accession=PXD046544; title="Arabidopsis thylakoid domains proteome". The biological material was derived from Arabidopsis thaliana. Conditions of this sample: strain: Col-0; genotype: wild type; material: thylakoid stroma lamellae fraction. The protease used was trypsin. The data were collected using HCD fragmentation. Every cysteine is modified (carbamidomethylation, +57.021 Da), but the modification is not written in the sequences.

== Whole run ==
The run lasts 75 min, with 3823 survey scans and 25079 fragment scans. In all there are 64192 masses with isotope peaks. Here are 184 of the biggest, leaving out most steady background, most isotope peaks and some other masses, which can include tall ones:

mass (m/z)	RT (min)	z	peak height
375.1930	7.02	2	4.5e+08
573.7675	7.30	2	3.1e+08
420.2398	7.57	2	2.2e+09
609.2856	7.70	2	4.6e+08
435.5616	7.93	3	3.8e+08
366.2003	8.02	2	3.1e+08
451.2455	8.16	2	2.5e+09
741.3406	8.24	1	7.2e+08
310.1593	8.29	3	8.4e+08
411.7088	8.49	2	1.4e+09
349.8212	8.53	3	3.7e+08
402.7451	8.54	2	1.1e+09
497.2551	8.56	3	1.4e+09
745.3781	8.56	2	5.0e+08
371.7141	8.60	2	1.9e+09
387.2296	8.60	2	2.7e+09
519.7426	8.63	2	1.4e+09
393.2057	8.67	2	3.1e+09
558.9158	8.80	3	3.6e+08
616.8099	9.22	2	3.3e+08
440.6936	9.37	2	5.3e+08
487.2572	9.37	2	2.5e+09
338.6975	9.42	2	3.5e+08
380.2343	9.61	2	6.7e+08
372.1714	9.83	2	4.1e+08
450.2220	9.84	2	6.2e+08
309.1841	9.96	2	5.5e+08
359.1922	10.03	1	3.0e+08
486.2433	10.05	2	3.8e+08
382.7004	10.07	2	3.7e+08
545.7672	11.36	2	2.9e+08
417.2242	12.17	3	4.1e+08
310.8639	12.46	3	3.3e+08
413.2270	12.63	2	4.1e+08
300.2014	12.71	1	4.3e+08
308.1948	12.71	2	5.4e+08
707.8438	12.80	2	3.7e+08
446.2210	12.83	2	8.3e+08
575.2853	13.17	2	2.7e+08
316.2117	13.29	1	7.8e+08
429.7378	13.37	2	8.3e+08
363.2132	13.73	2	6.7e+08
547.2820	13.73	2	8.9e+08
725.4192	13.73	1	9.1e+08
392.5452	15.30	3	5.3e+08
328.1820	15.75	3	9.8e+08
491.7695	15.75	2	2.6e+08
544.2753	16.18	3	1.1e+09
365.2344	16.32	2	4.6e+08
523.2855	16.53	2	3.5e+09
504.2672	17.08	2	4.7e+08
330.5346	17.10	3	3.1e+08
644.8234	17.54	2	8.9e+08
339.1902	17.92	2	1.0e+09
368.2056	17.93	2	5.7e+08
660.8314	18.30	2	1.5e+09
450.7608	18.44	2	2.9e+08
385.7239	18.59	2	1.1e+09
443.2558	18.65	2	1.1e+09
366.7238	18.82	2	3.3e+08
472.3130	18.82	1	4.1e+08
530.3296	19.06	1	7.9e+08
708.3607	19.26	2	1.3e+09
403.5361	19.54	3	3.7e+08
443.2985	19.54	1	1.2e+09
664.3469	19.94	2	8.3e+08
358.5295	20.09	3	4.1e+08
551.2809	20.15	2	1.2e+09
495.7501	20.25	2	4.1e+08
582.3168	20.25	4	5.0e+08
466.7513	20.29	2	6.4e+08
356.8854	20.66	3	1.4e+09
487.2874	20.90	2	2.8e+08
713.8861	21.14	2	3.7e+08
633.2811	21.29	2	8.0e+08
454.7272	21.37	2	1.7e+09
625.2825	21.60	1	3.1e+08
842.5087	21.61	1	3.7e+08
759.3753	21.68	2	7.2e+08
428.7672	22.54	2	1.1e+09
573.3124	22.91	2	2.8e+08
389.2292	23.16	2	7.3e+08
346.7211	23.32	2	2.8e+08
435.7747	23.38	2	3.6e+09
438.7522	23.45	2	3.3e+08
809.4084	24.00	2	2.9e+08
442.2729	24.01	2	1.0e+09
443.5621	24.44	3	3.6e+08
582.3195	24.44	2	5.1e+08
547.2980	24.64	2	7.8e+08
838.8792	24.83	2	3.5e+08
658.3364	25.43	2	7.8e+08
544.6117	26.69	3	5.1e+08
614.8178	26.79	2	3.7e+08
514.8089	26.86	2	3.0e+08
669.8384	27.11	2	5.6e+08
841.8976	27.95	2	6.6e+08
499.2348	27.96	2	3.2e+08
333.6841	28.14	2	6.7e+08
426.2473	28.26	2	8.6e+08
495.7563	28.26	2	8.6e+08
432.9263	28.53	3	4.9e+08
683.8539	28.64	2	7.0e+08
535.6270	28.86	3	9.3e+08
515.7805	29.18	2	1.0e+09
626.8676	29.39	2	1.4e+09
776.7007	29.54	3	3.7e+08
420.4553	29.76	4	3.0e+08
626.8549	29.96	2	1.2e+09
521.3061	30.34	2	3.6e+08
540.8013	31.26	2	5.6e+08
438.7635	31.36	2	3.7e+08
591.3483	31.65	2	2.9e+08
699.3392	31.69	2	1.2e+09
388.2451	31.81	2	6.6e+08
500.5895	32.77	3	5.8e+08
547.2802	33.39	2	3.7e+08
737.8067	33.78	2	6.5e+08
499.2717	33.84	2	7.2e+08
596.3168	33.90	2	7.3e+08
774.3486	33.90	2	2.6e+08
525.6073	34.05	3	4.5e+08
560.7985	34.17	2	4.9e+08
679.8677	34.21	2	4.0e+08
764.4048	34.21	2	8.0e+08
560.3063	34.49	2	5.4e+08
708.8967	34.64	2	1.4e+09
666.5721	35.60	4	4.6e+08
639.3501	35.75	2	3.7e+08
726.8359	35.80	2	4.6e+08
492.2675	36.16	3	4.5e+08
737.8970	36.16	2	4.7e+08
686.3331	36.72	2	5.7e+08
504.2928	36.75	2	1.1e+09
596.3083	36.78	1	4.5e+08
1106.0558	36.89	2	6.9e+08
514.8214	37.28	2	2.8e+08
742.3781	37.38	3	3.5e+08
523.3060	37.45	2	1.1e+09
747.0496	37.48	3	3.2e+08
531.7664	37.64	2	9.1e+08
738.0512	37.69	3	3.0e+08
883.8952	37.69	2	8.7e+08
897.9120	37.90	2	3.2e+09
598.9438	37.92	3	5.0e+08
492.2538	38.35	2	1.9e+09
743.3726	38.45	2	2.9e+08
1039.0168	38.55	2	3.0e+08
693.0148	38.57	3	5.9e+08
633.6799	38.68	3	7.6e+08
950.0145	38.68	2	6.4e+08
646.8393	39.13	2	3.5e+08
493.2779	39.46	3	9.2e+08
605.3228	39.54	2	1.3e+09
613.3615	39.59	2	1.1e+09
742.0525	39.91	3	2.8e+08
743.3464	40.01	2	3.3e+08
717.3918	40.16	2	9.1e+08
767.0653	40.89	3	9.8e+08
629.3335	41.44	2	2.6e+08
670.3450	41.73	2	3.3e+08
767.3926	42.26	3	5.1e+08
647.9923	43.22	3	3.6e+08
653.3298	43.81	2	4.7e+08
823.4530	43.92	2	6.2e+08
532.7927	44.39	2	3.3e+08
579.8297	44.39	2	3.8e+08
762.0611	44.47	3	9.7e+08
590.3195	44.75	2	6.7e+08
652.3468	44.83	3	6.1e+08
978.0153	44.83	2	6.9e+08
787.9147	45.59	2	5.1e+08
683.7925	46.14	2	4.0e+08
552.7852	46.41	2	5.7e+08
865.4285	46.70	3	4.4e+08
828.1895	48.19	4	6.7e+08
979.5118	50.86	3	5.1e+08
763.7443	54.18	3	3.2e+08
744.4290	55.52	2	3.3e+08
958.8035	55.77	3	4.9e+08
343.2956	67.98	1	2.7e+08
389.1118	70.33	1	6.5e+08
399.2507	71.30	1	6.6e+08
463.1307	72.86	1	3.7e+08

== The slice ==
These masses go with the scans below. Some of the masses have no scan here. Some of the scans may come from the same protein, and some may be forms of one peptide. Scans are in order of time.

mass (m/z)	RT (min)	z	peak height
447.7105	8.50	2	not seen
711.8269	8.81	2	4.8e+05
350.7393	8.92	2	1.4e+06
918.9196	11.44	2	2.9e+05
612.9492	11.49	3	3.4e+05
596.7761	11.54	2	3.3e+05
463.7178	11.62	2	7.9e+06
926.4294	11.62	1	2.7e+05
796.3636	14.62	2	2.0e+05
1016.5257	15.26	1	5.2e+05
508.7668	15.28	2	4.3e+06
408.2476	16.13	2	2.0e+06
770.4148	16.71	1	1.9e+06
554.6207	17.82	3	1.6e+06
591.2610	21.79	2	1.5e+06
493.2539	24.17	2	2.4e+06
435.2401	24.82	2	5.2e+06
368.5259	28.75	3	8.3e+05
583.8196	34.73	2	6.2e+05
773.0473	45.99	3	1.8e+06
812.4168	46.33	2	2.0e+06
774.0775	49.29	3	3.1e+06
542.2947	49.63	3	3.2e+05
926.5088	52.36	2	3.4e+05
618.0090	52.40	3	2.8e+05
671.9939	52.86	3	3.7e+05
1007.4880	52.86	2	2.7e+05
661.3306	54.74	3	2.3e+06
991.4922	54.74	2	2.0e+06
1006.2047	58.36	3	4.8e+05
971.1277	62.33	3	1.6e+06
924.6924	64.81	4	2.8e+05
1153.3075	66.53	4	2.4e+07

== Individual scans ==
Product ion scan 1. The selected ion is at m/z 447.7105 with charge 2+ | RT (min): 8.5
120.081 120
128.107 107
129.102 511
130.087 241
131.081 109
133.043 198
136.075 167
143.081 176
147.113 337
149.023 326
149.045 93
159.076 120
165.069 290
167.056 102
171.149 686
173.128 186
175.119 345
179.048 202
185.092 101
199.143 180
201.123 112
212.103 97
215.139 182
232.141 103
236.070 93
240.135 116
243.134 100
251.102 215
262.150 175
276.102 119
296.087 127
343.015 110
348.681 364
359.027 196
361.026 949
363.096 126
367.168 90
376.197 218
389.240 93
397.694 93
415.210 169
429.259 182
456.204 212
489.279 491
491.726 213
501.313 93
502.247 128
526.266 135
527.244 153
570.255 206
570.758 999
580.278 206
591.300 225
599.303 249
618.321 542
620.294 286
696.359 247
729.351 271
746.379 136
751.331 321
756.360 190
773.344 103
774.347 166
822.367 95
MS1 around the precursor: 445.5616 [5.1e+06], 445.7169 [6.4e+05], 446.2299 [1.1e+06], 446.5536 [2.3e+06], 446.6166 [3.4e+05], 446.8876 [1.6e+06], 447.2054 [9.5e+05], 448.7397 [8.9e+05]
Identified fragments: 147.113 y1 +K, 389.240 y3 +LE, 591.300 y5 +SD, 751.331 y6 +C, 822.367 y7 +A, 143.081 b2 +AA, 129.102 y1-H2O, 130.087 y1-NH3, 133.043 imm(C(cam))
Call: AACSDLEK with an M+1 precursor
Posterior probability: 75%
Also possible: n/a
Source protein: AT3G11560 protein (At3g11560, Q8H0W4), if the peptide is right

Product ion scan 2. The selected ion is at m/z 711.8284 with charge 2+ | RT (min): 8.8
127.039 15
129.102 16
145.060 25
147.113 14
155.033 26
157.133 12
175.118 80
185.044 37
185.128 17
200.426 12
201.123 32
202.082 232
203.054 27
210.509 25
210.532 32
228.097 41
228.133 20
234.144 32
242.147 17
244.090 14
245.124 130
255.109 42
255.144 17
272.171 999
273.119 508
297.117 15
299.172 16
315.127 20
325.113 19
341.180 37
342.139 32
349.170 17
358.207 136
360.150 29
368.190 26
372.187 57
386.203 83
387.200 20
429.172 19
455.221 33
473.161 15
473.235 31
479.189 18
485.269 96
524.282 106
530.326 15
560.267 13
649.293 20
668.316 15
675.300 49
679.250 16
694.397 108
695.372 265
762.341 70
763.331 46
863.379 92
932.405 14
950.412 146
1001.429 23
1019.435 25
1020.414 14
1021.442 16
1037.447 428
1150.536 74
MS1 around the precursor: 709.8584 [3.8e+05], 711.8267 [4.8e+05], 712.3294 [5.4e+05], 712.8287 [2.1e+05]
Identified fragments: 175.118 y1 +R, 272.171 y2 +P, 387.200 y3 +D, 675.300 y6 +SNS, 762.341 y7 +S, 863.379 y8 +T, 950.412 y9 +S, 1037.447 y10 +S, 1150.536 y11 +I, 668.316 y14++ +GGA, 145.060 b2 +SG, 202.082 b3 +G, 273.119 b4 +A, 386.203 b5 +I, 473.235 b6 +S, 560.267 b7 +S, 255.144 y2-NH3, 1020.414 y10-NH3, 255.109 b4-H2O, 368.190 b5-H2O, 455.221 b6-H2O, 932.405 b11-NH3, 1019.435 b12-NH3, 245.124 a4, 358.207 a5, 157.133 AI-CO internal, 185.128 AI internal, 201.123 IS internal, 242.147 GAI internal, 299.172 GGAI internal
Call: SGGAISSTSSNSDPR
Posterior probability: 99%
Also possible: n/a
Source protein: Protein LPA3 (LPA3, Q8H0W0)

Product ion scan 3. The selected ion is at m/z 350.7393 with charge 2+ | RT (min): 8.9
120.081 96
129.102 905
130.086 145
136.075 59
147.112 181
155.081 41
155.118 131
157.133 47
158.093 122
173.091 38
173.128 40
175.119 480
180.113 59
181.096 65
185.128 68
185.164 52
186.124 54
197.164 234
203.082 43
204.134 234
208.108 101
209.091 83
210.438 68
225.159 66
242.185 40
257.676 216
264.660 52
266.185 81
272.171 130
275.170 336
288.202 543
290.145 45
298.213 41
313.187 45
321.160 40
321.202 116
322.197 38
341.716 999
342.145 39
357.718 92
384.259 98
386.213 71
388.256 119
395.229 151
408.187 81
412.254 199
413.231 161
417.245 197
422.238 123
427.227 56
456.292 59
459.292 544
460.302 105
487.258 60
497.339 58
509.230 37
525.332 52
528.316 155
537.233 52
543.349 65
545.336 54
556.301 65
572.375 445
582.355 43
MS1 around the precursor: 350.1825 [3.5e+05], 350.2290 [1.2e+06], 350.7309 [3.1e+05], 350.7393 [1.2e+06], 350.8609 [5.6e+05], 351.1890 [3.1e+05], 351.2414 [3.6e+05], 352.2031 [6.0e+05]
Identified fragments: 147.112 y1 +K, 204.134 y2 +G, 275.170 y3 +A, 388.256 y4 +I, 459.292 y5 +A, 572.375 y6 +I, 242.185 b2 +KI, 497.339 b5 +AIA, 129.102 y1-H2O, 130.086 y1-NH3, 186.124 y2-H2O, 225.159 b2-NH3, 298.213 IAI internal, 313.187 AIAG internal
Call: KIAIAGK
Posterior probability: 99%
Also possible: n/a
Source protein: Small ribosomal subunit protein uS13c (RPS13, P42732)

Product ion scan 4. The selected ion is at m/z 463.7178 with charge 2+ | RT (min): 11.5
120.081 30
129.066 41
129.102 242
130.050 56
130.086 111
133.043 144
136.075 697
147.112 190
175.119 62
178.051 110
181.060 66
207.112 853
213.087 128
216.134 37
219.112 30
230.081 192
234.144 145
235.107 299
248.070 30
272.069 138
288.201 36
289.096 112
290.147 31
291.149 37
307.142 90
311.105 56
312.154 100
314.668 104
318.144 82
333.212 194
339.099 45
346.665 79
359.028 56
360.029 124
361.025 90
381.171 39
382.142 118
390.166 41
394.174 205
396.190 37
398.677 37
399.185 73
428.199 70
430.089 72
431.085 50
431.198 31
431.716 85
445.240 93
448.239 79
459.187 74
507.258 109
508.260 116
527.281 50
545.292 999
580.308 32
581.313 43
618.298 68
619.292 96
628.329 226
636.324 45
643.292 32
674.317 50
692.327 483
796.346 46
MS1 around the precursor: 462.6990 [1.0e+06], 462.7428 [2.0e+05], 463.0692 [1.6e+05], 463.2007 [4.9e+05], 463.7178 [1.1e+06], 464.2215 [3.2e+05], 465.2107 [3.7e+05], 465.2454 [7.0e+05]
Identified fragments: 147.112 y1 +K, 234.144 y2 +S, 333.212 y3 +V, 448.239 y4 +D, 545.292 y5 +P, 692.327 y6 +M[Oxidation], 346.665 y6++, 428.199 y7++ +Y, 235.107 b2 +AY, 382.142 b3 +M[Oxidation], 129.102 y1-H2O, 130.086 y1-NH3, 216.134 y2-H2O, 527.281 y5-H2O, 628.329 y6-CH4SO, 674.317 y6-H2O, 314.668 y6-CH4SO++, 318.144 b3-CH4SO, 207.112 a2, 431.716 precursor-CH4SO++, 213.087 PD internal, 311.105 YM[Oxidation] internal, 312.154 PDV internal, 399.185 PDVS internal, 459.187 M[Oxidation]PDV internal, 136.075 imm(Y)
Call: AYM[Oxidation]PDVSK
Posterior probability: 99%
Also possible: n/a
Source protein: Rubredoxin-like domain-containing protein (At5g51010, A0A178UGM8)

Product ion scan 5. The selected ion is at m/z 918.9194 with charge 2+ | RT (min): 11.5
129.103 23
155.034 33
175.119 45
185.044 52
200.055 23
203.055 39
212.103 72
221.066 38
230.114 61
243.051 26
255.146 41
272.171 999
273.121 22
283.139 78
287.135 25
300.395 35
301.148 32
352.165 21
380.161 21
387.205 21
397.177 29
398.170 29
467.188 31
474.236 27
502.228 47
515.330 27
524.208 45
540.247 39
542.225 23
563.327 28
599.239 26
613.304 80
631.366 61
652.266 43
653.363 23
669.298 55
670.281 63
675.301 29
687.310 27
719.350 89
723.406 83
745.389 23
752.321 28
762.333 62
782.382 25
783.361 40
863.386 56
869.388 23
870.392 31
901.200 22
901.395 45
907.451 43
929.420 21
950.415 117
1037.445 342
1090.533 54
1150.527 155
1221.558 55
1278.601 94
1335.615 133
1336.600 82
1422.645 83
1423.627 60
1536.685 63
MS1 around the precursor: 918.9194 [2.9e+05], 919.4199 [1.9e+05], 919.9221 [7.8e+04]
Compared with scan 2, the neutral mass is about 414.18 Da heavier. Shared peaks include scan 2's y2, y3, y6, y7, y8, y9, y10 and y11. Shifted by that mass: scan 2's b4 to 687.310 (b9 here).
Identified fragments: 175.119 y1 +R, 272.171 y2 +P, 387.205 y3 +D, 474.236 y4 +S, 675.301 y6 +SN, 762.333 y7 +S, 863.386 y8 +T, 950.415 y9 +S, 1037.445 y10 +S, 1150.527 y11 +I, 1221.558 y12 +A, 1278.601 y13 +G, 1335.615 y14 +G, 1422.645 y15 +S, 1536.685 y16 +N, 230.114 b3 +GAT, 301.148 b4 +A, 502.228 b6 +NS, 687.310 b9 +GGA, 255.146 y2-NH3, 212.103 b3-H2O, 283.139 b4-H2O, 397.177 b5-H2O, 398.170 b5-NH3, 542.225 b7-NH3, 599.239 b8-NH3, 669.298 b9-H2O, 670.281 b9-NH3, 782.382 b10-H2O, 783.361 b10-NH3, 870.392 b11-NH3, 273.121 ANS internal, 287.135 TAN internal
Call: GATANSGGAISSTSSNSDPR
Posterior probability: 99%
Also possible: n/a
Source protein: Protein LPA3 (LPA3, Q8H0W0)

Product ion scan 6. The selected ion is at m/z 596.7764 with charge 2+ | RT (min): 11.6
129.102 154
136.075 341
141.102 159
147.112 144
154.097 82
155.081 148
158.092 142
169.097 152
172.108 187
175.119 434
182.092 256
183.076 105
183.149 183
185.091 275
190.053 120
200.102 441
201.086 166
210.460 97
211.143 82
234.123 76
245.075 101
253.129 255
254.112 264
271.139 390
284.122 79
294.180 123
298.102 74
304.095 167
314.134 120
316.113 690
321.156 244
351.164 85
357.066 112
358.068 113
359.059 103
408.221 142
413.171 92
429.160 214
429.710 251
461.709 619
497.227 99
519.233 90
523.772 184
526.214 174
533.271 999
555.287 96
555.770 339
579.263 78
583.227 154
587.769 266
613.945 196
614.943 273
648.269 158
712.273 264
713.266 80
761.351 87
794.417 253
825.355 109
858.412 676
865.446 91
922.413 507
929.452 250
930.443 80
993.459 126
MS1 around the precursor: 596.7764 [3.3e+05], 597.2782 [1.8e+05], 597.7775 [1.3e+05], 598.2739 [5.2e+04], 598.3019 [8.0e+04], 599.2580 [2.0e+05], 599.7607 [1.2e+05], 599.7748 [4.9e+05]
Identified fragments: 175.119 y1 +R, 583.227 y4 +NM[Oxidation]M[Oxidation], 712.273 y5 +E, 825.355 y6 +L, 922.413 y7 +P, 461.709 y7++, 497.227 y8++ +A, 200.102 b2 +QA, 271.139 b3 +A, 158.092 y1-NH3, 519.233 y4-CH4SO, 858.412 y7-CH4SO, 429.710 y7-CH4SO++, 929.452 y8-CH4SO, 182.092 b2-H2O, 183.076 b2-NH3, 253.129 b3-H2O, 254.112 b3-NH3, 351.164 b4-NH3, 172.108 a2, 587.769 precursor-H2O++
Call: QAAPLENM[Oxidation]M[Oxidation]R
Posterior probability: 99%
Also possible: n/a
Source protein: AT3G11560 protein (At3g11560, Q8H0W4)

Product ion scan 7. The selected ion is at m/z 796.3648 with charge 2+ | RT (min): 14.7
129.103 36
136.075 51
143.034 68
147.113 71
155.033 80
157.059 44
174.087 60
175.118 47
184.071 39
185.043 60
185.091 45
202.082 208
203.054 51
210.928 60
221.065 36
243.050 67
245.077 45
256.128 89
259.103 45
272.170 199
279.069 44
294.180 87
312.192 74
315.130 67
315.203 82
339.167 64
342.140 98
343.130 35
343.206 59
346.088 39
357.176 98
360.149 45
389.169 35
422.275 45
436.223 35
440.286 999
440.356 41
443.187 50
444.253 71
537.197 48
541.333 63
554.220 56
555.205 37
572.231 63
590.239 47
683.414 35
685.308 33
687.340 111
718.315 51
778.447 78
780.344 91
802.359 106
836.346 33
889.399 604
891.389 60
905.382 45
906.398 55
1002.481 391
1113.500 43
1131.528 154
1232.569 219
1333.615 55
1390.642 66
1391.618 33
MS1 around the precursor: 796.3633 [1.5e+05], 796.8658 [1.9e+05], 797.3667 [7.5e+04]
Identified fragments: 175.118 y1 +R, 272.170 y2 +P, 343.206 y3 +A, 444.253 y4 +T, 687.340 y6 +NE, 802.359 y7 +D, 889.399 y8 +S, 1002.481 y9 +I, 1131.528 y10 +E, 1232.569 y11 +T, 1333.615 y12 +T, 1390.642 y13 +G, 202.082 b2 +NS, 259.103 b3 +G, 360.149 b4 +T, 590.239 b6 +TE, 905.382 b9 +ISD, 1113.500 y10-H2O, 184.071 b2-H2O, 342.140 b4-H2O, 443.187 b5-H2O, 572.231 b6-H2O, 685.308 b7-H2O, 174.087 a2
Call: NSGTTEISDNETAPR
Posterior probability: 99%
Also possible: n/a
Source protein: Alternative NAD(P)H-ubiquinone oxidoreductase C1, chloroplastic/mitochondrial (NDC1, Q8GXR9)

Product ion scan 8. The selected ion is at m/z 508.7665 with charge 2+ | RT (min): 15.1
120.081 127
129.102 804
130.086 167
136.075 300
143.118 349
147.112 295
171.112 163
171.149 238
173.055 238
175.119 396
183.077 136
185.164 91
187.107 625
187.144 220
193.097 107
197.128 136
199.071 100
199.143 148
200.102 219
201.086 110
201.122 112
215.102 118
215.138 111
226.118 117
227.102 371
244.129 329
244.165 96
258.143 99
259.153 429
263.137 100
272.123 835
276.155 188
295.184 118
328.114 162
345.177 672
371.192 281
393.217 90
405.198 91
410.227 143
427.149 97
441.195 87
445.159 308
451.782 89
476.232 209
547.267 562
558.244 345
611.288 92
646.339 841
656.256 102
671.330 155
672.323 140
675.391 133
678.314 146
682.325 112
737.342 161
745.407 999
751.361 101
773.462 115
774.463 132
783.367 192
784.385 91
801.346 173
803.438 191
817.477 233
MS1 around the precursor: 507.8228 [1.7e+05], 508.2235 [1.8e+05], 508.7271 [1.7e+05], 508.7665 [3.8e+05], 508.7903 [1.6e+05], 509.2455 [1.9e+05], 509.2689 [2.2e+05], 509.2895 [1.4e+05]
Identified fragments: 147.112 y1 +K, 276.155 y2 +E, 405.198 y3 +E, 476.232 y4 +A, 547.267 y5 +A, 646.339 y6 +V, 745.407 y7 +V, 173.055 b2 +DG, 272.123 b3 +V, 371.192 b4 +V, 129.102 y1-H2O, 130.086 y1-NH3, 258.143 y2-H2O, 244.129 a3
Call: DGVVVAAEEK
Posterior probability: 99%
Also possible: n/a
Source protein: Protein CURVATURE THYLAKOID 1D, chloroplastic (CURT1D, Q8LDD3)

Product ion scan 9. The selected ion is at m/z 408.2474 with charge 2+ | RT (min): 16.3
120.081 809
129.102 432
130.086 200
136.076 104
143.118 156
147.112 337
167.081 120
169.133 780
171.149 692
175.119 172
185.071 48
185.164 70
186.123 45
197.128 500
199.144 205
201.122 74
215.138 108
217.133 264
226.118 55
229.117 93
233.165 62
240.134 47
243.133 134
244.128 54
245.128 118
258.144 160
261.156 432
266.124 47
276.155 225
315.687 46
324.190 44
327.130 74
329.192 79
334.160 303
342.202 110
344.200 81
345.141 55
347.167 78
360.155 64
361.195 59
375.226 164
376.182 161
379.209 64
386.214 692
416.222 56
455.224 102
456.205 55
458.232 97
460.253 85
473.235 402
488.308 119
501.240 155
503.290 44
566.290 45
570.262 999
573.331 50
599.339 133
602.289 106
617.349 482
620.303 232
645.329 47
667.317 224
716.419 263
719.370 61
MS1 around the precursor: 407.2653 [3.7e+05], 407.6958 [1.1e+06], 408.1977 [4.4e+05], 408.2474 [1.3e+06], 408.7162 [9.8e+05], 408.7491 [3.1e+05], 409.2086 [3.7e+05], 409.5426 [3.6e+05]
Identified fragments: 147.112 y1 +K, 276.155 y2 +E, 375.226 y3 +V, 488.308 y4 +I, 617.349 y5 +E, 716.419 y6 +V, 199.144 b2 +VV, 129.102 y1-H2O, 130.086 y1-NH3, 258.144 y2-H2O, 599.339 y5-H2O, 171.149 a2, 324.190 VEI-H2O internal, 342.202 VEI internal
Call: VVEIVEK
Posterior probability: 99%
Also possible: n/a
Source protein: NADH dehydrogenase [ubiquinone] flavoprotein 2, mitochondrial (At4g02580, O22769)

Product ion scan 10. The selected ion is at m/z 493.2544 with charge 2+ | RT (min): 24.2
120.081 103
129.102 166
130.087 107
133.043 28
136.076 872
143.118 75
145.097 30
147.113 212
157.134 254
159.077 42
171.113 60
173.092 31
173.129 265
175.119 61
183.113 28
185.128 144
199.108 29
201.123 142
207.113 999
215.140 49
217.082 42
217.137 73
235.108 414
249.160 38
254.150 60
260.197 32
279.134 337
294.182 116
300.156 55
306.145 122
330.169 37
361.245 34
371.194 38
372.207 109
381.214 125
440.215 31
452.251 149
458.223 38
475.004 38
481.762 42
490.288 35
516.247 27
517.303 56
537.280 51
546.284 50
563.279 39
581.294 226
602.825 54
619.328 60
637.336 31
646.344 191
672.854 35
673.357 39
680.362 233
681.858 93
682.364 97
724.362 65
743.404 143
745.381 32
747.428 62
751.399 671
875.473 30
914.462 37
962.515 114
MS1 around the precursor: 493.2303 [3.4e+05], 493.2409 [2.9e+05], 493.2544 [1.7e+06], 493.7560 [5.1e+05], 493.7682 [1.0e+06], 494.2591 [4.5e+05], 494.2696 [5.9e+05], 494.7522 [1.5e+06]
Identified fragments: 147.113 y1 +K, 294.182 y2 +F, 381.214 y3 +S, 452.251 y4 +A, 581.294 y5 +E, 680.362 y6 +V, 751.399 y7 +A, 914.462 y8 +Y, 235.108 b2 +AY, 306.145 b3 +A, 129.102 y1-H2O, 130.087 y1-NH3, 563.279 y5-H2O, 516.247 b5-H2O, 207.113 a2, 143.118 AV-CO internal, 159.077 AS internal, 171.113 AV internal, 300.156 AVE internal, 371.194 AVEA internal, 120.081 imm(F), 136.076 imm(Y)
Call: AYAVEASFK
Posterior probability: 99%
Also possible: n/a
Source protein: Thylakoid lumenal 17.4 kDa protein, chloroplastic (TL17, P81760)

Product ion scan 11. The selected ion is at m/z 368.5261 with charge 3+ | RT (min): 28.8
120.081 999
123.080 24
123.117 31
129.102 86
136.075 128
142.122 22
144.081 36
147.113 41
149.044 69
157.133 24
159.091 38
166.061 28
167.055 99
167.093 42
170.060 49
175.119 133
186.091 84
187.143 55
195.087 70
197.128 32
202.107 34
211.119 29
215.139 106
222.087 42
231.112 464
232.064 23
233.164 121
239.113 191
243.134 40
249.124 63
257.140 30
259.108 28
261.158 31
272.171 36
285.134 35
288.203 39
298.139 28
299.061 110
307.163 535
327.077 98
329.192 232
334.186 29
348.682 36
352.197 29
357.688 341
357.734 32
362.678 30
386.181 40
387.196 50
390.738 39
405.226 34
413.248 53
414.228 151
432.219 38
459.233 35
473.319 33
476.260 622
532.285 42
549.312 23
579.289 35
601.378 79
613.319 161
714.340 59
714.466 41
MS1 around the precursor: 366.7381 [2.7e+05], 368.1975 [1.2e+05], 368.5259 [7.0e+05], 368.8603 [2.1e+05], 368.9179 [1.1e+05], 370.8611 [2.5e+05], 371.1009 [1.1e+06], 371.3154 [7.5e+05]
Identified fragments: 175.119 y1 +R, 272.171 y2 +P, 329.192 y3 +G, 476.260 y4 +F, 613.319 y5 +H, 307.163 y5++, 357.688 y6++ +T, 414.228 y7++ +L, 459.233 y4-NH3, 348.682 y6-H2O++, 405.226 y7-H2O++, 259.108 b2-H2O, 249.124 a2, 187.143 LT-CO internal, 197.128 LT-H2O internal, 211.119 TH-CO internal, 215.139 LT internal, 233.164 FL-CO internal, 239.113 TH internal, 257.140 HF-CO internal, 261.158 FL internal, 285.134 HF internal, 334.186 LTH-H2O internal, 352.197 LTH internal, 386.181 THF internal, 120.081 imm(F)
Call: EFLTHFGPR
Posterior probability: 99%
Also possible: n/a
Source protein: AT3G11560 protein (At3g11560, Q8H0W4)

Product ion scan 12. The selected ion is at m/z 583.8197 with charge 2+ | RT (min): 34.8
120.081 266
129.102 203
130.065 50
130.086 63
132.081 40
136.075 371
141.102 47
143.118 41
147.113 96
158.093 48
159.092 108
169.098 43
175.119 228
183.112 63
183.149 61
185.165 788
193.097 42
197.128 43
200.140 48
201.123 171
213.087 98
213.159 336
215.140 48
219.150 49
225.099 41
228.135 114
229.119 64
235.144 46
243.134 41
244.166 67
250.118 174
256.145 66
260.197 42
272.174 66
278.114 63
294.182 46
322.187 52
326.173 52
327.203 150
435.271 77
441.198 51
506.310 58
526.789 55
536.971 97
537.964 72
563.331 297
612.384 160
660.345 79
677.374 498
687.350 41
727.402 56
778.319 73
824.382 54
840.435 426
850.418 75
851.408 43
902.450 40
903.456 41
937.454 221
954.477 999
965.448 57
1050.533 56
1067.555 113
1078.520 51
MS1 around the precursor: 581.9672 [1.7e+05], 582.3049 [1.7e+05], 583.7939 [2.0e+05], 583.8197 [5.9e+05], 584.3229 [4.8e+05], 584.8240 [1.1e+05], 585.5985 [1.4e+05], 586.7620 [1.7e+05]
Identified fragments: 175.119 y1 +R, 322.187 y2 +F, 435.271 y3 +L, 506.310 y4 +A, 563.331 y5 +G, 677.374 y6 +N, 840.435 y7 +Y, 954.477 y8 +N, 1067.555 y9 +L, 213.159 b2 +VL, 327.203 b3 +N, 158.093 y1-NH3, 660.345 y6-NH3, 937.454 y8-NH3, 1050.533 y9-NH3, 185.165 a2, 200.140 LN-CO internal, 228.135 LN internal, 250.118 NY-CO internal, 278.114 NY internal, 120.081 imm(F), 136.075 imm(Y)
Call: VLNYNGALFR
Posterior probability: 99%
Also possible: n/a
Source protein: Protein LPA3 (LPA3, Q8H0W0)

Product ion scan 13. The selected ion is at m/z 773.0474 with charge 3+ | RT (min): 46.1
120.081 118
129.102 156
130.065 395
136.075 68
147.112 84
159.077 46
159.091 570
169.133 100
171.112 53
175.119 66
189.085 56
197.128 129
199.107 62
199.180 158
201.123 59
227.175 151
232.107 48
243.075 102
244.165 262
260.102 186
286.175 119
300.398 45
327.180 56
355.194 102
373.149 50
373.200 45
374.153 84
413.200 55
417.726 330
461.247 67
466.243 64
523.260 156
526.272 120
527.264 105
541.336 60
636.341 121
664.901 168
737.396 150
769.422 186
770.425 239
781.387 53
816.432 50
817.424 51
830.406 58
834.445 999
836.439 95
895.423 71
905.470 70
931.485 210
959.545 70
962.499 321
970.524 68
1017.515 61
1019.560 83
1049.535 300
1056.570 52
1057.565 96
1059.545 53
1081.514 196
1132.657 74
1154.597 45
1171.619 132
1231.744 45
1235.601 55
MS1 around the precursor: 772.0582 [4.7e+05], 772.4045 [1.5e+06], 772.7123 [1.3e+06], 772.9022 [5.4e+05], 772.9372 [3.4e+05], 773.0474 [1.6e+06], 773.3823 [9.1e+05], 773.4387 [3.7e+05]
Identified fragments: 175.119 y1 +R, 523.260 y4 +SFN, 636.341 y5 +L, 737.396 y6 +T, 834.445 y7 +P, 417.726 y7++, 905.470 y8 +A, 962.499 y9 +G, 1049.535 y10 +S, 1235.601 y11 +W, 781.387 b7, 895.423 b9 +GG, 1081.514 b10 +W, 816.432 y7-H2O, 817.424 y7-NH3, 1017.515 b10-CH4SO, 171.112 PT-CO internal, 189.085 TS internal, 199.107 PT internal, 201.123 VT internal, 120.081 imm(F), 159.091 imm(W)
Call: KVTSFAM[Oxidation]GGWWSGAPTLSFNR with an M+1 precursor
Posterior probability: 98%
Also possible: n/a
Source protein: Rhodanese-like domain-containing protein 11, chloroplastic (STR11, Q0WWT7)

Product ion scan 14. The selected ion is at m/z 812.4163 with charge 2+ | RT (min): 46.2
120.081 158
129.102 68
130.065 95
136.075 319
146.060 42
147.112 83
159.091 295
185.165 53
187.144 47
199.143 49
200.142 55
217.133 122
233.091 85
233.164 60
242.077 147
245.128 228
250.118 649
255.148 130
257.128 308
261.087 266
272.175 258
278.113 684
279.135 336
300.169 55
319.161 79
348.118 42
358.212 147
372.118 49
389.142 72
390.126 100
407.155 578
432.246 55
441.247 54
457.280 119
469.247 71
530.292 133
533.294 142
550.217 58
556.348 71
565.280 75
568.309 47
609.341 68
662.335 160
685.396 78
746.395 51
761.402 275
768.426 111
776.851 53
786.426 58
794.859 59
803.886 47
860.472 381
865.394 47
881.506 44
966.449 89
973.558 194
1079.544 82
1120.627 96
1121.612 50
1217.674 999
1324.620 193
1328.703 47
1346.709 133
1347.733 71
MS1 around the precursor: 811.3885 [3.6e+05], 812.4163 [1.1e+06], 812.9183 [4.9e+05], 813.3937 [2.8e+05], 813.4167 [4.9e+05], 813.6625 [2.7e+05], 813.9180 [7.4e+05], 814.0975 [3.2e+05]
Identified fragments: 147.112 y1 +K, 319.161 y3 +GD, 432.246 y4 +I, 533.294 y5 +T, 662.335 y6 +E, 761.402 y7 +V, 860.472 y8 +V, 973.558 y9 +I, 1120.627 y10 +F, 1217.674 y11 +P, 609.341 y11++, 1346.709 y12 +E, 278.113 b2 +NY, 407.155 b3 +E, 129.102 y1-H2O, 1328.703 y12-H2O, 746.395 y13-H2O++, 261.087 b2-NH3, 389.142 b3-H2O, 390.126 b3-NH3, 250.118 a2, 199.143 VV internal, 217.133 PF-CO internal, 245.128 PF internal, 358.212 PFI internal, 457.280 PFIV internal, 556.348 PFIVV internal, 685.396 PFIVVE internal, 120.081 imm(F), 136.075 imm(Y)
Call: NYEPFIVVETIGDK
Posterior probability: 99%
Also possible: n/a
Source protein: SOUL heme-binding family protein (HBP5, F4K452)

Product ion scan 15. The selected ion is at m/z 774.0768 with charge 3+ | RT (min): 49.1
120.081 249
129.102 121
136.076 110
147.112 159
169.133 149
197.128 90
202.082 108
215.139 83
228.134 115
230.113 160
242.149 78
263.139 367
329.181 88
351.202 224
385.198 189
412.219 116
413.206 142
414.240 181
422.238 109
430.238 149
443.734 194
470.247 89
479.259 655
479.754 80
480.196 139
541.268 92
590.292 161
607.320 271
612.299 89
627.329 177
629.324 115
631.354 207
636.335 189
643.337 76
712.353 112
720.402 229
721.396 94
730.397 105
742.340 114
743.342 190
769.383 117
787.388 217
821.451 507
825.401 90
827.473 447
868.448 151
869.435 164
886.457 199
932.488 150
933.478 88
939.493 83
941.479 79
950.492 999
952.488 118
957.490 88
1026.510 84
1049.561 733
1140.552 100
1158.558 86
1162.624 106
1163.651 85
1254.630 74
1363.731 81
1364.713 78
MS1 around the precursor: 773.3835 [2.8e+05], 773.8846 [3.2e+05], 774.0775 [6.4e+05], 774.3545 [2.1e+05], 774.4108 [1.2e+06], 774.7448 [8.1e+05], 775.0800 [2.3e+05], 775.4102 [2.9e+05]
Identified fragments: 147.112 y1 +K, 351.202 y3 +GF, 422.238 y4 +A, 479.259 y5 +G, 607.320 y6 +Q, 720.402 y7 +I, 821.451 y8 +T, 950.492 y9 +E, 1049.561 y10 +V, 1363.731 y13 +SNL, 230.113 b2 +QT, 629.324 b6, 787.388 b8 +TG, 886.457 b9 +V, 957.490 b10 +A, 1158.558 b12 +SN, 129.102 y1-H2O, 590.292 y6-NH3, 932.488 y9-H2O, 933.478 y9-NH3, 412.219 b4-H2O, 413.206 b4-NH3, 541.268 b5-NH3, 612.299 b6-NH3, 712.353 b7-H2O, 769.383 b8-H2O, 868.448 b9-H2O, 869.435 b9-NH3, 939.493 b10-H2O, 1026.510 b11-H2O, 1140.552 b12-H2O, 1254.630 b13-NH3, 197.128 TI-H2O internal, 202.082 SN internal, 215.139 TI internal, 228.134 VQ internal, 242.149 IQ internal, 329.181 TVQ internal, 120.081 imm(F)
Call: QTTVQATGVASNLVETIQGAGFK
Posterior probability: 99%
Also possible: n/a
Source protein: hypothetical protein (AXX17_At5g14380, A0A384L8F9)

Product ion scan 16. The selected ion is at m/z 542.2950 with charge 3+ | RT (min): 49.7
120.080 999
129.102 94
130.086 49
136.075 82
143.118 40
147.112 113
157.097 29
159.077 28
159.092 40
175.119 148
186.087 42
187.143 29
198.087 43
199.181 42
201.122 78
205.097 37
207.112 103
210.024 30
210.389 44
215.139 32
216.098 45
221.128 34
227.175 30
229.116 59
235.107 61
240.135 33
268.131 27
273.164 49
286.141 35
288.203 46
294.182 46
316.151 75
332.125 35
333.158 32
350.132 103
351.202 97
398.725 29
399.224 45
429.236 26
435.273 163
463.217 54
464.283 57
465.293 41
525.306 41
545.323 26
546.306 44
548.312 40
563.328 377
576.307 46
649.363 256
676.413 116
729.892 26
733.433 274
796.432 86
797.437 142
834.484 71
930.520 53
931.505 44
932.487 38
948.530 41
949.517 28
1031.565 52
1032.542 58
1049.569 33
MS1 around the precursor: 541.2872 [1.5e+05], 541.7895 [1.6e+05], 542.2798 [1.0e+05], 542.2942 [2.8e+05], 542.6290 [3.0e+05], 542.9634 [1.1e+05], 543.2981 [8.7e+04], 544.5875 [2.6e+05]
Identified fragments: 175.119 y1 +R, 288.203 y2 +L, 435.273 y3 +F, 563.328 y4 +Q, 676.413 y5 +I, 733.433 y6 +G, 834.484 y7 +T, 948.530 y8 +N, 1049.569 y9 +T, 235.107 b2 +FS, 350.132 b3 +D, 463.217 b4 +L, 576.307 b5 +L, 546.306 y4-NH3, 930.520 y8-H2O, 931.505 y8-NH3, 1031.565 y9-H2O, 1032.542 y9-NH3, 332.125 b3-H2O, 207.112 a2, 159.077 TG internal, 187.143 LT-CO internal, 198.087 TN-H2O internal, 199.181 LL-CO internal, 201.122 DL-CO internal, 215.139 LT internal, 216.098 TN internal, 227.175 LL internal, 229.116 DL internal, 316.151 SDL internal, 429.236 SDLL internal, 120.080 imm(F)
Call: FSDLLTNTGIQFLR
Posterior probability: 99%
Also possible: n/a
Source protein: Alternative NAD(P)H-ubiquinone oxidoreductase C1, chloroplastic/mitochondrial (NDC1, Q8GXR9)

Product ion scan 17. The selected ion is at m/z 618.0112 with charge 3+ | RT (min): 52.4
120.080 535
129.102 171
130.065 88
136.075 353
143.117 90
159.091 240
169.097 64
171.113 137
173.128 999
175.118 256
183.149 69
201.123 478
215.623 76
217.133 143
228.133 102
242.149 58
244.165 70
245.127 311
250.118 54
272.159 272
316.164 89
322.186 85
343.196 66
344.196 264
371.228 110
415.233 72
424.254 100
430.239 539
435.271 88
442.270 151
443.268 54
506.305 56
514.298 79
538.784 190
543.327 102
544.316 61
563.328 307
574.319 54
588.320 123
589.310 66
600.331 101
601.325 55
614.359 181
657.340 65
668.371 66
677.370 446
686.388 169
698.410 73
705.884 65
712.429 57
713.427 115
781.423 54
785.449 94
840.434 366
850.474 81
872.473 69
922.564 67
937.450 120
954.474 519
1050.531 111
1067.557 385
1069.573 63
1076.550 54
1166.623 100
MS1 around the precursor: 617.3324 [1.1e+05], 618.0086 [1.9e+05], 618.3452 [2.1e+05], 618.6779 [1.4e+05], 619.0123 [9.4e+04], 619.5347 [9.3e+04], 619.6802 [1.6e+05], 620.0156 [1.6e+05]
Against scan 12, this peptide measures about 685.39 Da heavier. Shared peaks include scan 12's y2, y3, y4, y5, y6, y7, y8 and y9.
Identified fragments: 175.118 y1 +R, 322.186 y2 +F, 435.271 y3 +L, 506.305 y4 +A, 563.328 y5 +G, 677.370 y6 +N, 840.434 y7 +Y, 954.474 y8 +N, 1067.557 y9 +L, 1166.623 y10 +V, 705.884 y12++ +PF, 201.123 b2 +TV, 272.159 b3 +A, 371.228 b4 +V, 442.270 b5 +A, 686.388 b7 +PF, 785.449 b8 +V, 937.450 y8-NH3, 1050.531 y9-NH3, 424.254 b5-H2O, 668.371 b7-H2O, 173.128 a2, 244.165 a3, 143.117 VA-CO internal, 169.097 AP internal, 171.113 VA internal, 217.133 PF-CO internal, 228.133 LN internal, 242.149 AVA internal, 245.127 PF internal, 316.164 APF internal, 344.196 PFV internal, 415.233 VAPF internal, 120.080 imm(F), 136.075 imm(Y)
Call: TVAVAPFVLNYNGALFR
Posterior probability: 99%
Also possible: n/a
Source protein: Protein LPA3 (LPA3, Q8H0W0)

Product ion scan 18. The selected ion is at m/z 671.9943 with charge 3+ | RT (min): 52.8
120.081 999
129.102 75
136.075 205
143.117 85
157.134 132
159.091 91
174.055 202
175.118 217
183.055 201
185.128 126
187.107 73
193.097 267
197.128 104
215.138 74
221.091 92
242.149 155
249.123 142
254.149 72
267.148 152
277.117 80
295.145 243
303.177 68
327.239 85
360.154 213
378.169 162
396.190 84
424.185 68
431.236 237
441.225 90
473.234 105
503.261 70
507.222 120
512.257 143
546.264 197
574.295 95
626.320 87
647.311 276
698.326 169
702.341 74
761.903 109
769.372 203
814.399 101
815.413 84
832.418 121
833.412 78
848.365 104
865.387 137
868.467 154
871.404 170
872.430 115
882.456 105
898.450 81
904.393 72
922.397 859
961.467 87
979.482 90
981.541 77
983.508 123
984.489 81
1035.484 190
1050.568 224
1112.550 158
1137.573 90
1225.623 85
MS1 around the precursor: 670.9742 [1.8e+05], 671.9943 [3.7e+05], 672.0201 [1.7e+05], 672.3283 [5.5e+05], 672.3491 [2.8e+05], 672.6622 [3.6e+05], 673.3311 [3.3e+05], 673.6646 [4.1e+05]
Identified fragments: 175.118 y1 +R, 303.177 y2 +Q, 431.236 y3 +Q, 546.264 y4 +D, 647.311 y5 +T, 865.387 y6 +W[Dioxidation], 922.397 y7 +G, 1035.484 y8 +L, 185.128 b2 +LA, 242.149 b3 +G, 832.418 b9, 979.482 b10 +F, 424.185 y6-H2O++, 904.393 y7-H2O, 814.399 b9-H2O, 961.467 b10-H2O, 157.134 a2, 249.123 EF-CO internal, 277.117 EF internal, 120.081 imm(F), 159.091 imm(W)
Call: LAGIGGFSEFLGW[Dioxidation]TDQQR
Posterior probability: 90%
Also possible: n/a
Source protein: Rhodanese-like domain-containing protein 11, chloroplastic (STR11, Q0WWT7)

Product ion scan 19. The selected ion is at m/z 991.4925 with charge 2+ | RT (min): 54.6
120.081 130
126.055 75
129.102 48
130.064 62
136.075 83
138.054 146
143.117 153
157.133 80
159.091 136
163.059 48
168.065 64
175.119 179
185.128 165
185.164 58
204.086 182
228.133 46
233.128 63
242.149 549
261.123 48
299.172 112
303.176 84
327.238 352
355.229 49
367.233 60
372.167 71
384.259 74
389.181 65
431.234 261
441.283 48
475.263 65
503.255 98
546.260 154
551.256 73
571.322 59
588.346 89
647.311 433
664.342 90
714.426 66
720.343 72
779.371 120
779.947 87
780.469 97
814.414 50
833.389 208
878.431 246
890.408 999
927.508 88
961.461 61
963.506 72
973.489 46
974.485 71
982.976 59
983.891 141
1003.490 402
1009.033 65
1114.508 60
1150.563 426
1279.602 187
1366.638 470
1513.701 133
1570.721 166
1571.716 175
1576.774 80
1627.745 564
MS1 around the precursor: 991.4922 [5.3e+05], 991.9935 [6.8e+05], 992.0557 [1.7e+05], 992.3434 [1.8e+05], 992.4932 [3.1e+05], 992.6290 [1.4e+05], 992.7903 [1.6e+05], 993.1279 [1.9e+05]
Relative to scan 18, the neutral mass is about 31.99 Da lighter. Recurring here: that scan's b2, b3, y1, y2, y3, y4 and y5. Shifted by that mass: scan 18's y6 to 833.389, y7 to 890.408, y8 to 1003.490.
Identified fragments: 175.119 y1 +R, 303.176 y2 +Q, 431.234 y3 +Q, 546.260 y4 +D, 647.311 y5 +T, 833.389 y6 +W, 890.408 y7 +G, 1003.490 y8 +L, 1150.563 y9 +F, 1279.602 y10 +E, 1366.638 y11 +S, 1513.701 y12 +F, 1570.721 y13 +G, 1627.745 y14 +G, 185.128 b2 +LA, 242.149 b3 +G, 355.229 b4 +I, 814.414 b9-H2O, 157.133 a2, 327.238 a4, 982.976 precursor-NH3++, 228.133 GIG internal, 299.172 AGIG internal, 120.081 imm(F), 159.091 imm(W), 1571.716 y13 13C
Call: LAGIGGFSEFLGWTDQQR
Posterior probability: 99%
Also possible: n/a
Source protein: Rhodanese-like domain-containing protein 11, chloroplastic (STR11, Q0WWT7)

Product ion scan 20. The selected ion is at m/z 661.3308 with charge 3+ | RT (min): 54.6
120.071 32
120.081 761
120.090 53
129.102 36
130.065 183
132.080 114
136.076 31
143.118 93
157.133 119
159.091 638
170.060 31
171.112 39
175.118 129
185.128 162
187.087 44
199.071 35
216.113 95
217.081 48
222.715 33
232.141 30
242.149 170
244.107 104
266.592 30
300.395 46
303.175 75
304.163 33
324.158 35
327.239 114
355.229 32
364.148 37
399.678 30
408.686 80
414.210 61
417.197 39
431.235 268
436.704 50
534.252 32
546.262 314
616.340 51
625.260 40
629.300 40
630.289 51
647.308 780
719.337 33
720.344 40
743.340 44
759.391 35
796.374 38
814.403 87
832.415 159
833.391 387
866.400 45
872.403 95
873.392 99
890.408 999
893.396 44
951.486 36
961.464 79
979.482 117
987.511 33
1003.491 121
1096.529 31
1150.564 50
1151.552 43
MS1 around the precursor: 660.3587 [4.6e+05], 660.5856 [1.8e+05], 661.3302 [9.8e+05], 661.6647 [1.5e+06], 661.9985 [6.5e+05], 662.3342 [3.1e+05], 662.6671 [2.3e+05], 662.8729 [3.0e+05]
Same neutral mass as scan 19, in a different charge state and at about the same time. Recurring here: scan 19's y2, y3, y4, y5, y6, y7, y8 and y9.
Identified fragments: 175.118 y1 +R, 303.175 y2 +Q, 431.235 y3 +Q, 546.262 y4 +D, 647.308 y5 +T, 324.158 y5++, 833.391 y6 +W, 417.197 y6++, 890.408 y7 +G, 1003.491 y8 +L, 1150.564 y9 +F, 185.128 b2 +LA, 242.149 b3 +G, 355.229 b4 +I, 616.340 b7 +GGF, 832.415 b9 +SE, 979.482 b10 +F, 414.210 y3-NH3, 629.300 y5-H2O, 630.289 y5-NH3, 408.686 y6-NH3++, 872.403 y7-H2O, 436.704 y7-H2O++, 814.403 b9-H2O, 961.464 b10-H2O, 157.133 a2, 327.239 a4, 951.486 a10, 143.118 GI-CO internal, 171.112 GI internal, 199.071 SE-H2O internal, 216.113 GW-CO internal, 217.081 SE internal, 244.107 GW internal, 364.148 FSE internal, 120.081 imm(F), 159.091 imm(W)
Call: LAGIGGFSEFLGWTDQQR
Posterior probability: 99%
Also possible: n/a
Source protein: Rhodanese-like domain-containing protein 11, chloroplastic (STR11, Q0WWT7)

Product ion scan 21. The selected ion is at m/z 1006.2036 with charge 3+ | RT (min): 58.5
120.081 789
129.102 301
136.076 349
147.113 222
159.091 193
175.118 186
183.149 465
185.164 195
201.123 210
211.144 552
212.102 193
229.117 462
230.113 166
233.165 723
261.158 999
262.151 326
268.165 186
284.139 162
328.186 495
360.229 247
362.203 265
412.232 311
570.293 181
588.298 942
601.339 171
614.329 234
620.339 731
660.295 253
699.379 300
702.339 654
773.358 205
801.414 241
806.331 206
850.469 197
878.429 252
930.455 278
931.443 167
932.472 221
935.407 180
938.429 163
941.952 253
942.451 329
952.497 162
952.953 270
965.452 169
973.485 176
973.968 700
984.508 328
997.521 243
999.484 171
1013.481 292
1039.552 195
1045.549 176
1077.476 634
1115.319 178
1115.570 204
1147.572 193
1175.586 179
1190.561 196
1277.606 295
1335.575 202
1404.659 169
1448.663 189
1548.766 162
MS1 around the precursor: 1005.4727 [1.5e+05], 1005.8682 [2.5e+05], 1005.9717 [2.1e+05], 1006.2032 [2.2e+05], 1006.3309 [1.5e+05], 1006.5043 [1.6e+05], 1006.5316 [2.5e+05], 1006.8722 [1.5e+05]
Identified fragments: 147.113 y1 +K, 362.203 y3 +TN, 588.298 y5 +PE, 702.339 y6 +N, 801.414 y7 +V, 930.455 y8 +E, 1077.476 y9 +M[Oxidation], 1190.561 y10 +I, 1277.606 y11 +S, 1548.766 y14 +TGL, 261.158 b2 +FI, 129.102 y1-H2O, 570.293 y5-H2O, 233.165 a2, 360.229 LVF internal, 412.232 PWK internal, 120.081 imm(F), 159.091 imm(W)
Call: FIPLPWKPELVFTGLSIM[Oxidation]EVNPETNK with an M+1 precursor
Posterior probability: 90%
Also possible: n/a
Source protein: SOUL heme-binding family protein (HBP5, F4K452)

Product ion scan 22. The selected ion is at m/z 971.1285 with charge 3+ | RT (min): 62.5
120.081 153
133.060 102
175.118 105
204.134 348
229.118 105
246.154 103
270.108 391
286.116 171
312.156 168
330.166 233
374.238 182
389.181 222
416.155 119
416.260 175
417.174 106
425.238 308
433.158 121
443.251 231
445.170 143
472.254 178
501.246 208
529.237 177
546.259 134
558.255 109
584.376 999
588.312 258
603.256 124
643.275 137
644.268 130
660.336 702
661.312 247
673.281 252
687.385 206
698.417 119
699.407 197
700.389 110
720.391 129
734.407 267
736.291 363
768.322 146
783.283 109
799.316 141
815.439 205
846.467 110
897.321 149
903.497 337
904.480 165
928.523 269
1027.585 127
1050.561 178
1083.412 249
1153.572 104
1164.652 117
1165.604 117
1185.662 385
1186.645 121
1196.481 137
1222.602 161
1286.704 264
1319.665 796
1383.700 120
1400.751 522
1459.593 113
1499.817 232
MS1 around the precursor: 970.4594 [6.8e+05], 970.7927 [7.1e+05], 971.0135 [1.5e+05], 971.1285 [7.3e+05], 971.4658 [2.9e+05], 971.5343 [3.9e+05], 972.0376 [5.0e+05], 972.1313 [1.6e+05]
Identified fragments: -
Call: not identified
Part of the spectrum fits: EVTIVNTGTVLQVGDGIAR, charge 2, m/z 971.53; its peaks: 175.118 y1, 229.118 b2, 246.154 y2, 330.166 b3, 416.260 y4, 443.251 b4, 588.312 y6, 815.439 y8, 928.523 y9, 1027.585 y10, 1185.662 y12, 1286.704 y13, 1400.751 y14, 1499.817 y15

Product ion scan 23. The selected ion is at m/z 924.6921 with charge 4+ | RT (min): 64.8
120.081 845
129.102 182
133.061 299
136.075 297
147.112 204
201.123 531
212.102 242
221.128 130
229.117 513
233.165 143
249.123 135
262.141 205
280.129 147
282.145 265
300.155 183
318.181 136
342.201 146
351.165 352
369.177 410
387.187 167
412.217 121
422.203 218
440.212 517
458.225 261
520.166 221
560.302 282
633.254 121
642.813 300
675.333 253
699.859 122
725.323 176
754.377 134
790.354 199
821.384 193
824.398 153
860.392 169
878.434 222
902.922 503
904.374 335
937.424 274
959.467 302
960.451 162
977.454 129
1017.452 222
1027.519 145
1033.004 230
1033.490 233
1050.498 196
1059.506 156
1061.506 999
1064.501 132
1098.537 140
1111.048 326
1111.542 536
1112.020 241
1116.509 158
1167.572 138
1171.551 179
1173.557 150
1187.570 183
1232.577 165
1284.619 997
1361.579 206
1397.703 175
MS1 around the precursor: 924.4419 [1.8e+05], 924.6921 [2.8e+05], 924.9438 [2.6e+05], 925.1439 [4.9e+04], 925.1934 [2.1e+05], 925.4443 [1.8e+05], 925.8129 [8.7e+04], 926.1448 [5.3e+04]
Identified fragments: 147.112 y1 +K, 262.141 y2 +D, 560.302 y5 +QGI, 675.333 y6 +D, 790.354 y7 +D, 937.424 y8 +F, 1050.498 y9 +L, 1187.570 y10 +H, 1284.619 y11 +P, 642.813 y11++, 1397.703 y12 +L, 821.384 y14++ +ED, 902.922 y15++ +Y, 959.467 y16++ +L, 1033.004 y17++ +F, 1061.506 y18++ +G, 1111.048 y19++ +V, 1167.572 y20++ +L, 229.117 b2 +EV, 300.155 b3 +A, 387.187 b4 +S, 458.225 b5 +A, 1361.579 b13, 129.102 y1-H2O, 1033.490 y9-NH3, 282.145 b3-H2O, 369.177 b4-H2O, 440.212 b5-H2O, 201.123 a2, 318.181 GFL internal, 342.201 ELV internal, 520.166 NM[Oxidation]EE internal, 725.323 PHLFDD internal, 120.081 imm(F), 136.075 imm(Y), 1111.542 y19++ 13C
Call: EVASAPSTVNM[Oxidation]EELVGFLYEDLPHLFDDQGIDK with an M+1 precursor
Posterior probability: 90%
Also possible: EVASAP[Oxidation]STVNMEELVGFLYEDLPHLFDDQGIDK with an M+1 precursor (5%)
Source protein: SOUL heme-binding family protein (HBP5, F4K452)

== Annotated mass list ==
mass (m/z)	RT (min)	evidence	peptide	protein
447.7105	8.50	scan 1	AACSDLEK with an M+1 precursor (uncertain)	AT3G11560 protein (Q8H0W4), if the peptide is right
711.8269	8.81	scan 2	SGGAISSTSSNSDPR	LPA3
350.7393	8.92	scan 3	KIAIAGK	RPS13
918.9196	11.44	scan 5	GATANSGGAISSTSSNSDPR	LPA3
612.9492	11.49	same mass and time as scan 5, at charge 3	GATANSGGAISSTSSNSDPR	LPA3
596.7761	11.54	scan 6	QAAPLENM[Oxidation]M[Oxidation]R	AT3G11560 protein (Q8H0W4)
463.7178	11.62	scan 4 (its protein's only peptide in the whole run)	AYM[Oxidation]PDVSK	Rubredoxin-like domain-containing protein (A0A178UGM8) (rests on one peptide)
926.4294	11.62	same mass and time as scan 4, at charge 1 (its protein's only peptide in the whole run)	AYM[Oxidation]PDVSK	Rubredoxin-like domain-containing protein (A0A178UGM8) (rests on one peptide)
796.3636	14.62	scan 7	NSGTTEISDNETAPR	NDC1
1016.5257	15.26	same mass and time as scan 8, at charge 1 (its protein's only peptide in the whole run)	DGVVVAAEEK	CURT1D (rests on one peptide)
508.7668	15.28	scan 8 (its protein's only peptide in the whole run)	DGVVVAAEEK	CURT1D (rests on one peptide)
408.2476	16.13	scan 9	VVEIVEK	At4g02580
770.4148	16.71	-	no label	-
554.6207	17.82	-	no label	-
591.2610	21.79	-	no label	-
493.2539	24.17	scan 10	AYAVEASFK	TL17
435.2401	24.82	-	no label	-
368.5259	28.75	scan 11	EFLTHFGPR	AT3G11560 protein (Q8H0W4)
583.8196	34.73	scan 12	VLNYNGALFR	LPA3
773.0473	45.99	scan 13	KVTSFAM[Oxidation]GGWWSGAPTLSFNR with an M+1 precursor	STR11
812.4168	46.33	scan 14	NYEPFIVVETIGDK	HBP5
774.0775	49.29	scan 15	QTTVQATGVASNLVETIQGAGFK	hypothetical protein (A0A384L8F9)
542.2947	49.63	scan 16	FSDLLTNTGIQFLR	NDC1
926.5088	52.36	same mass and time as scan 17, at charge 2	TVAVAPFVLNYNGALFR	LPA3
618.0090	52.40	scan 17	TVAVAPFVLNYNGALFR	LPA3
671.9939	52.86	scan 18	LAGIGGFSEFLGW[Dioxidation]TDQQR	STR11
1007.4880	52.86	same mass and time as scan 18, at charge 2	LAGIGGFSEFLGW[Dioxidation]TDQQR	STR11
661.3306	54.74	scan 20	LAGIGGFSEFLGWTDQQR	STR11
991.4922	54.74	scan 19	LAGIGGFSEFLGWTDQQR	STR11
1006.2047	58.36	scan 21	FIPLPWKPELVFTGLSIM[Oxidation]EVNPETNK with an M+1 precursor	HBP5
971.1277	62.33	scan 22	no label	-
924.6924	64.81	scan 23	EVASAPSTVNM[Oxidation]EELVGFLYEDLPHLFDDQGIDK with an M+1 precursor (site uncertain)	HBP5
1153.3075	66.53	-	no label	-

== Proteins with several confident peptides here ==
- Scans 2, 5, 12 and 17: 4 peptides of Protein LPA3 (LPA3, Q8H0W0). These scans cover residues 25-44 and 265-281 of its 358 residues.
- Scans 6 and 11: 2 peptides of AT3G11560 protein (At3g11560, Q8H0W4). These scans cover residues 194-203 and 322-330 of its 872 residues. Scan 1 may belong here too.
- Scans 7 and 16: 2 peptides of Alternative NAD(P)H-ubiquinone oxidoreductase C1, chloroplastic/mitochondrial (NDC1, Q8GXR9). These scans cover residues 57-71 and 144-157 of its 519 residues.
- Scans 13, 18, 19 and 20: 2 peptides of Rhodanese-like domain-containing protein 11, chloroplastic (STR11, Q0WWT7). These scans cover residues 144-164 and 230-247 of its 292 residues.
- Scans 14, 21 and 23: 3 peptides of SOUL heme-binding family protein (HBP5, F4K452). These scans cover residues 51-83, 143-168 and 223-236 of its 395 residues.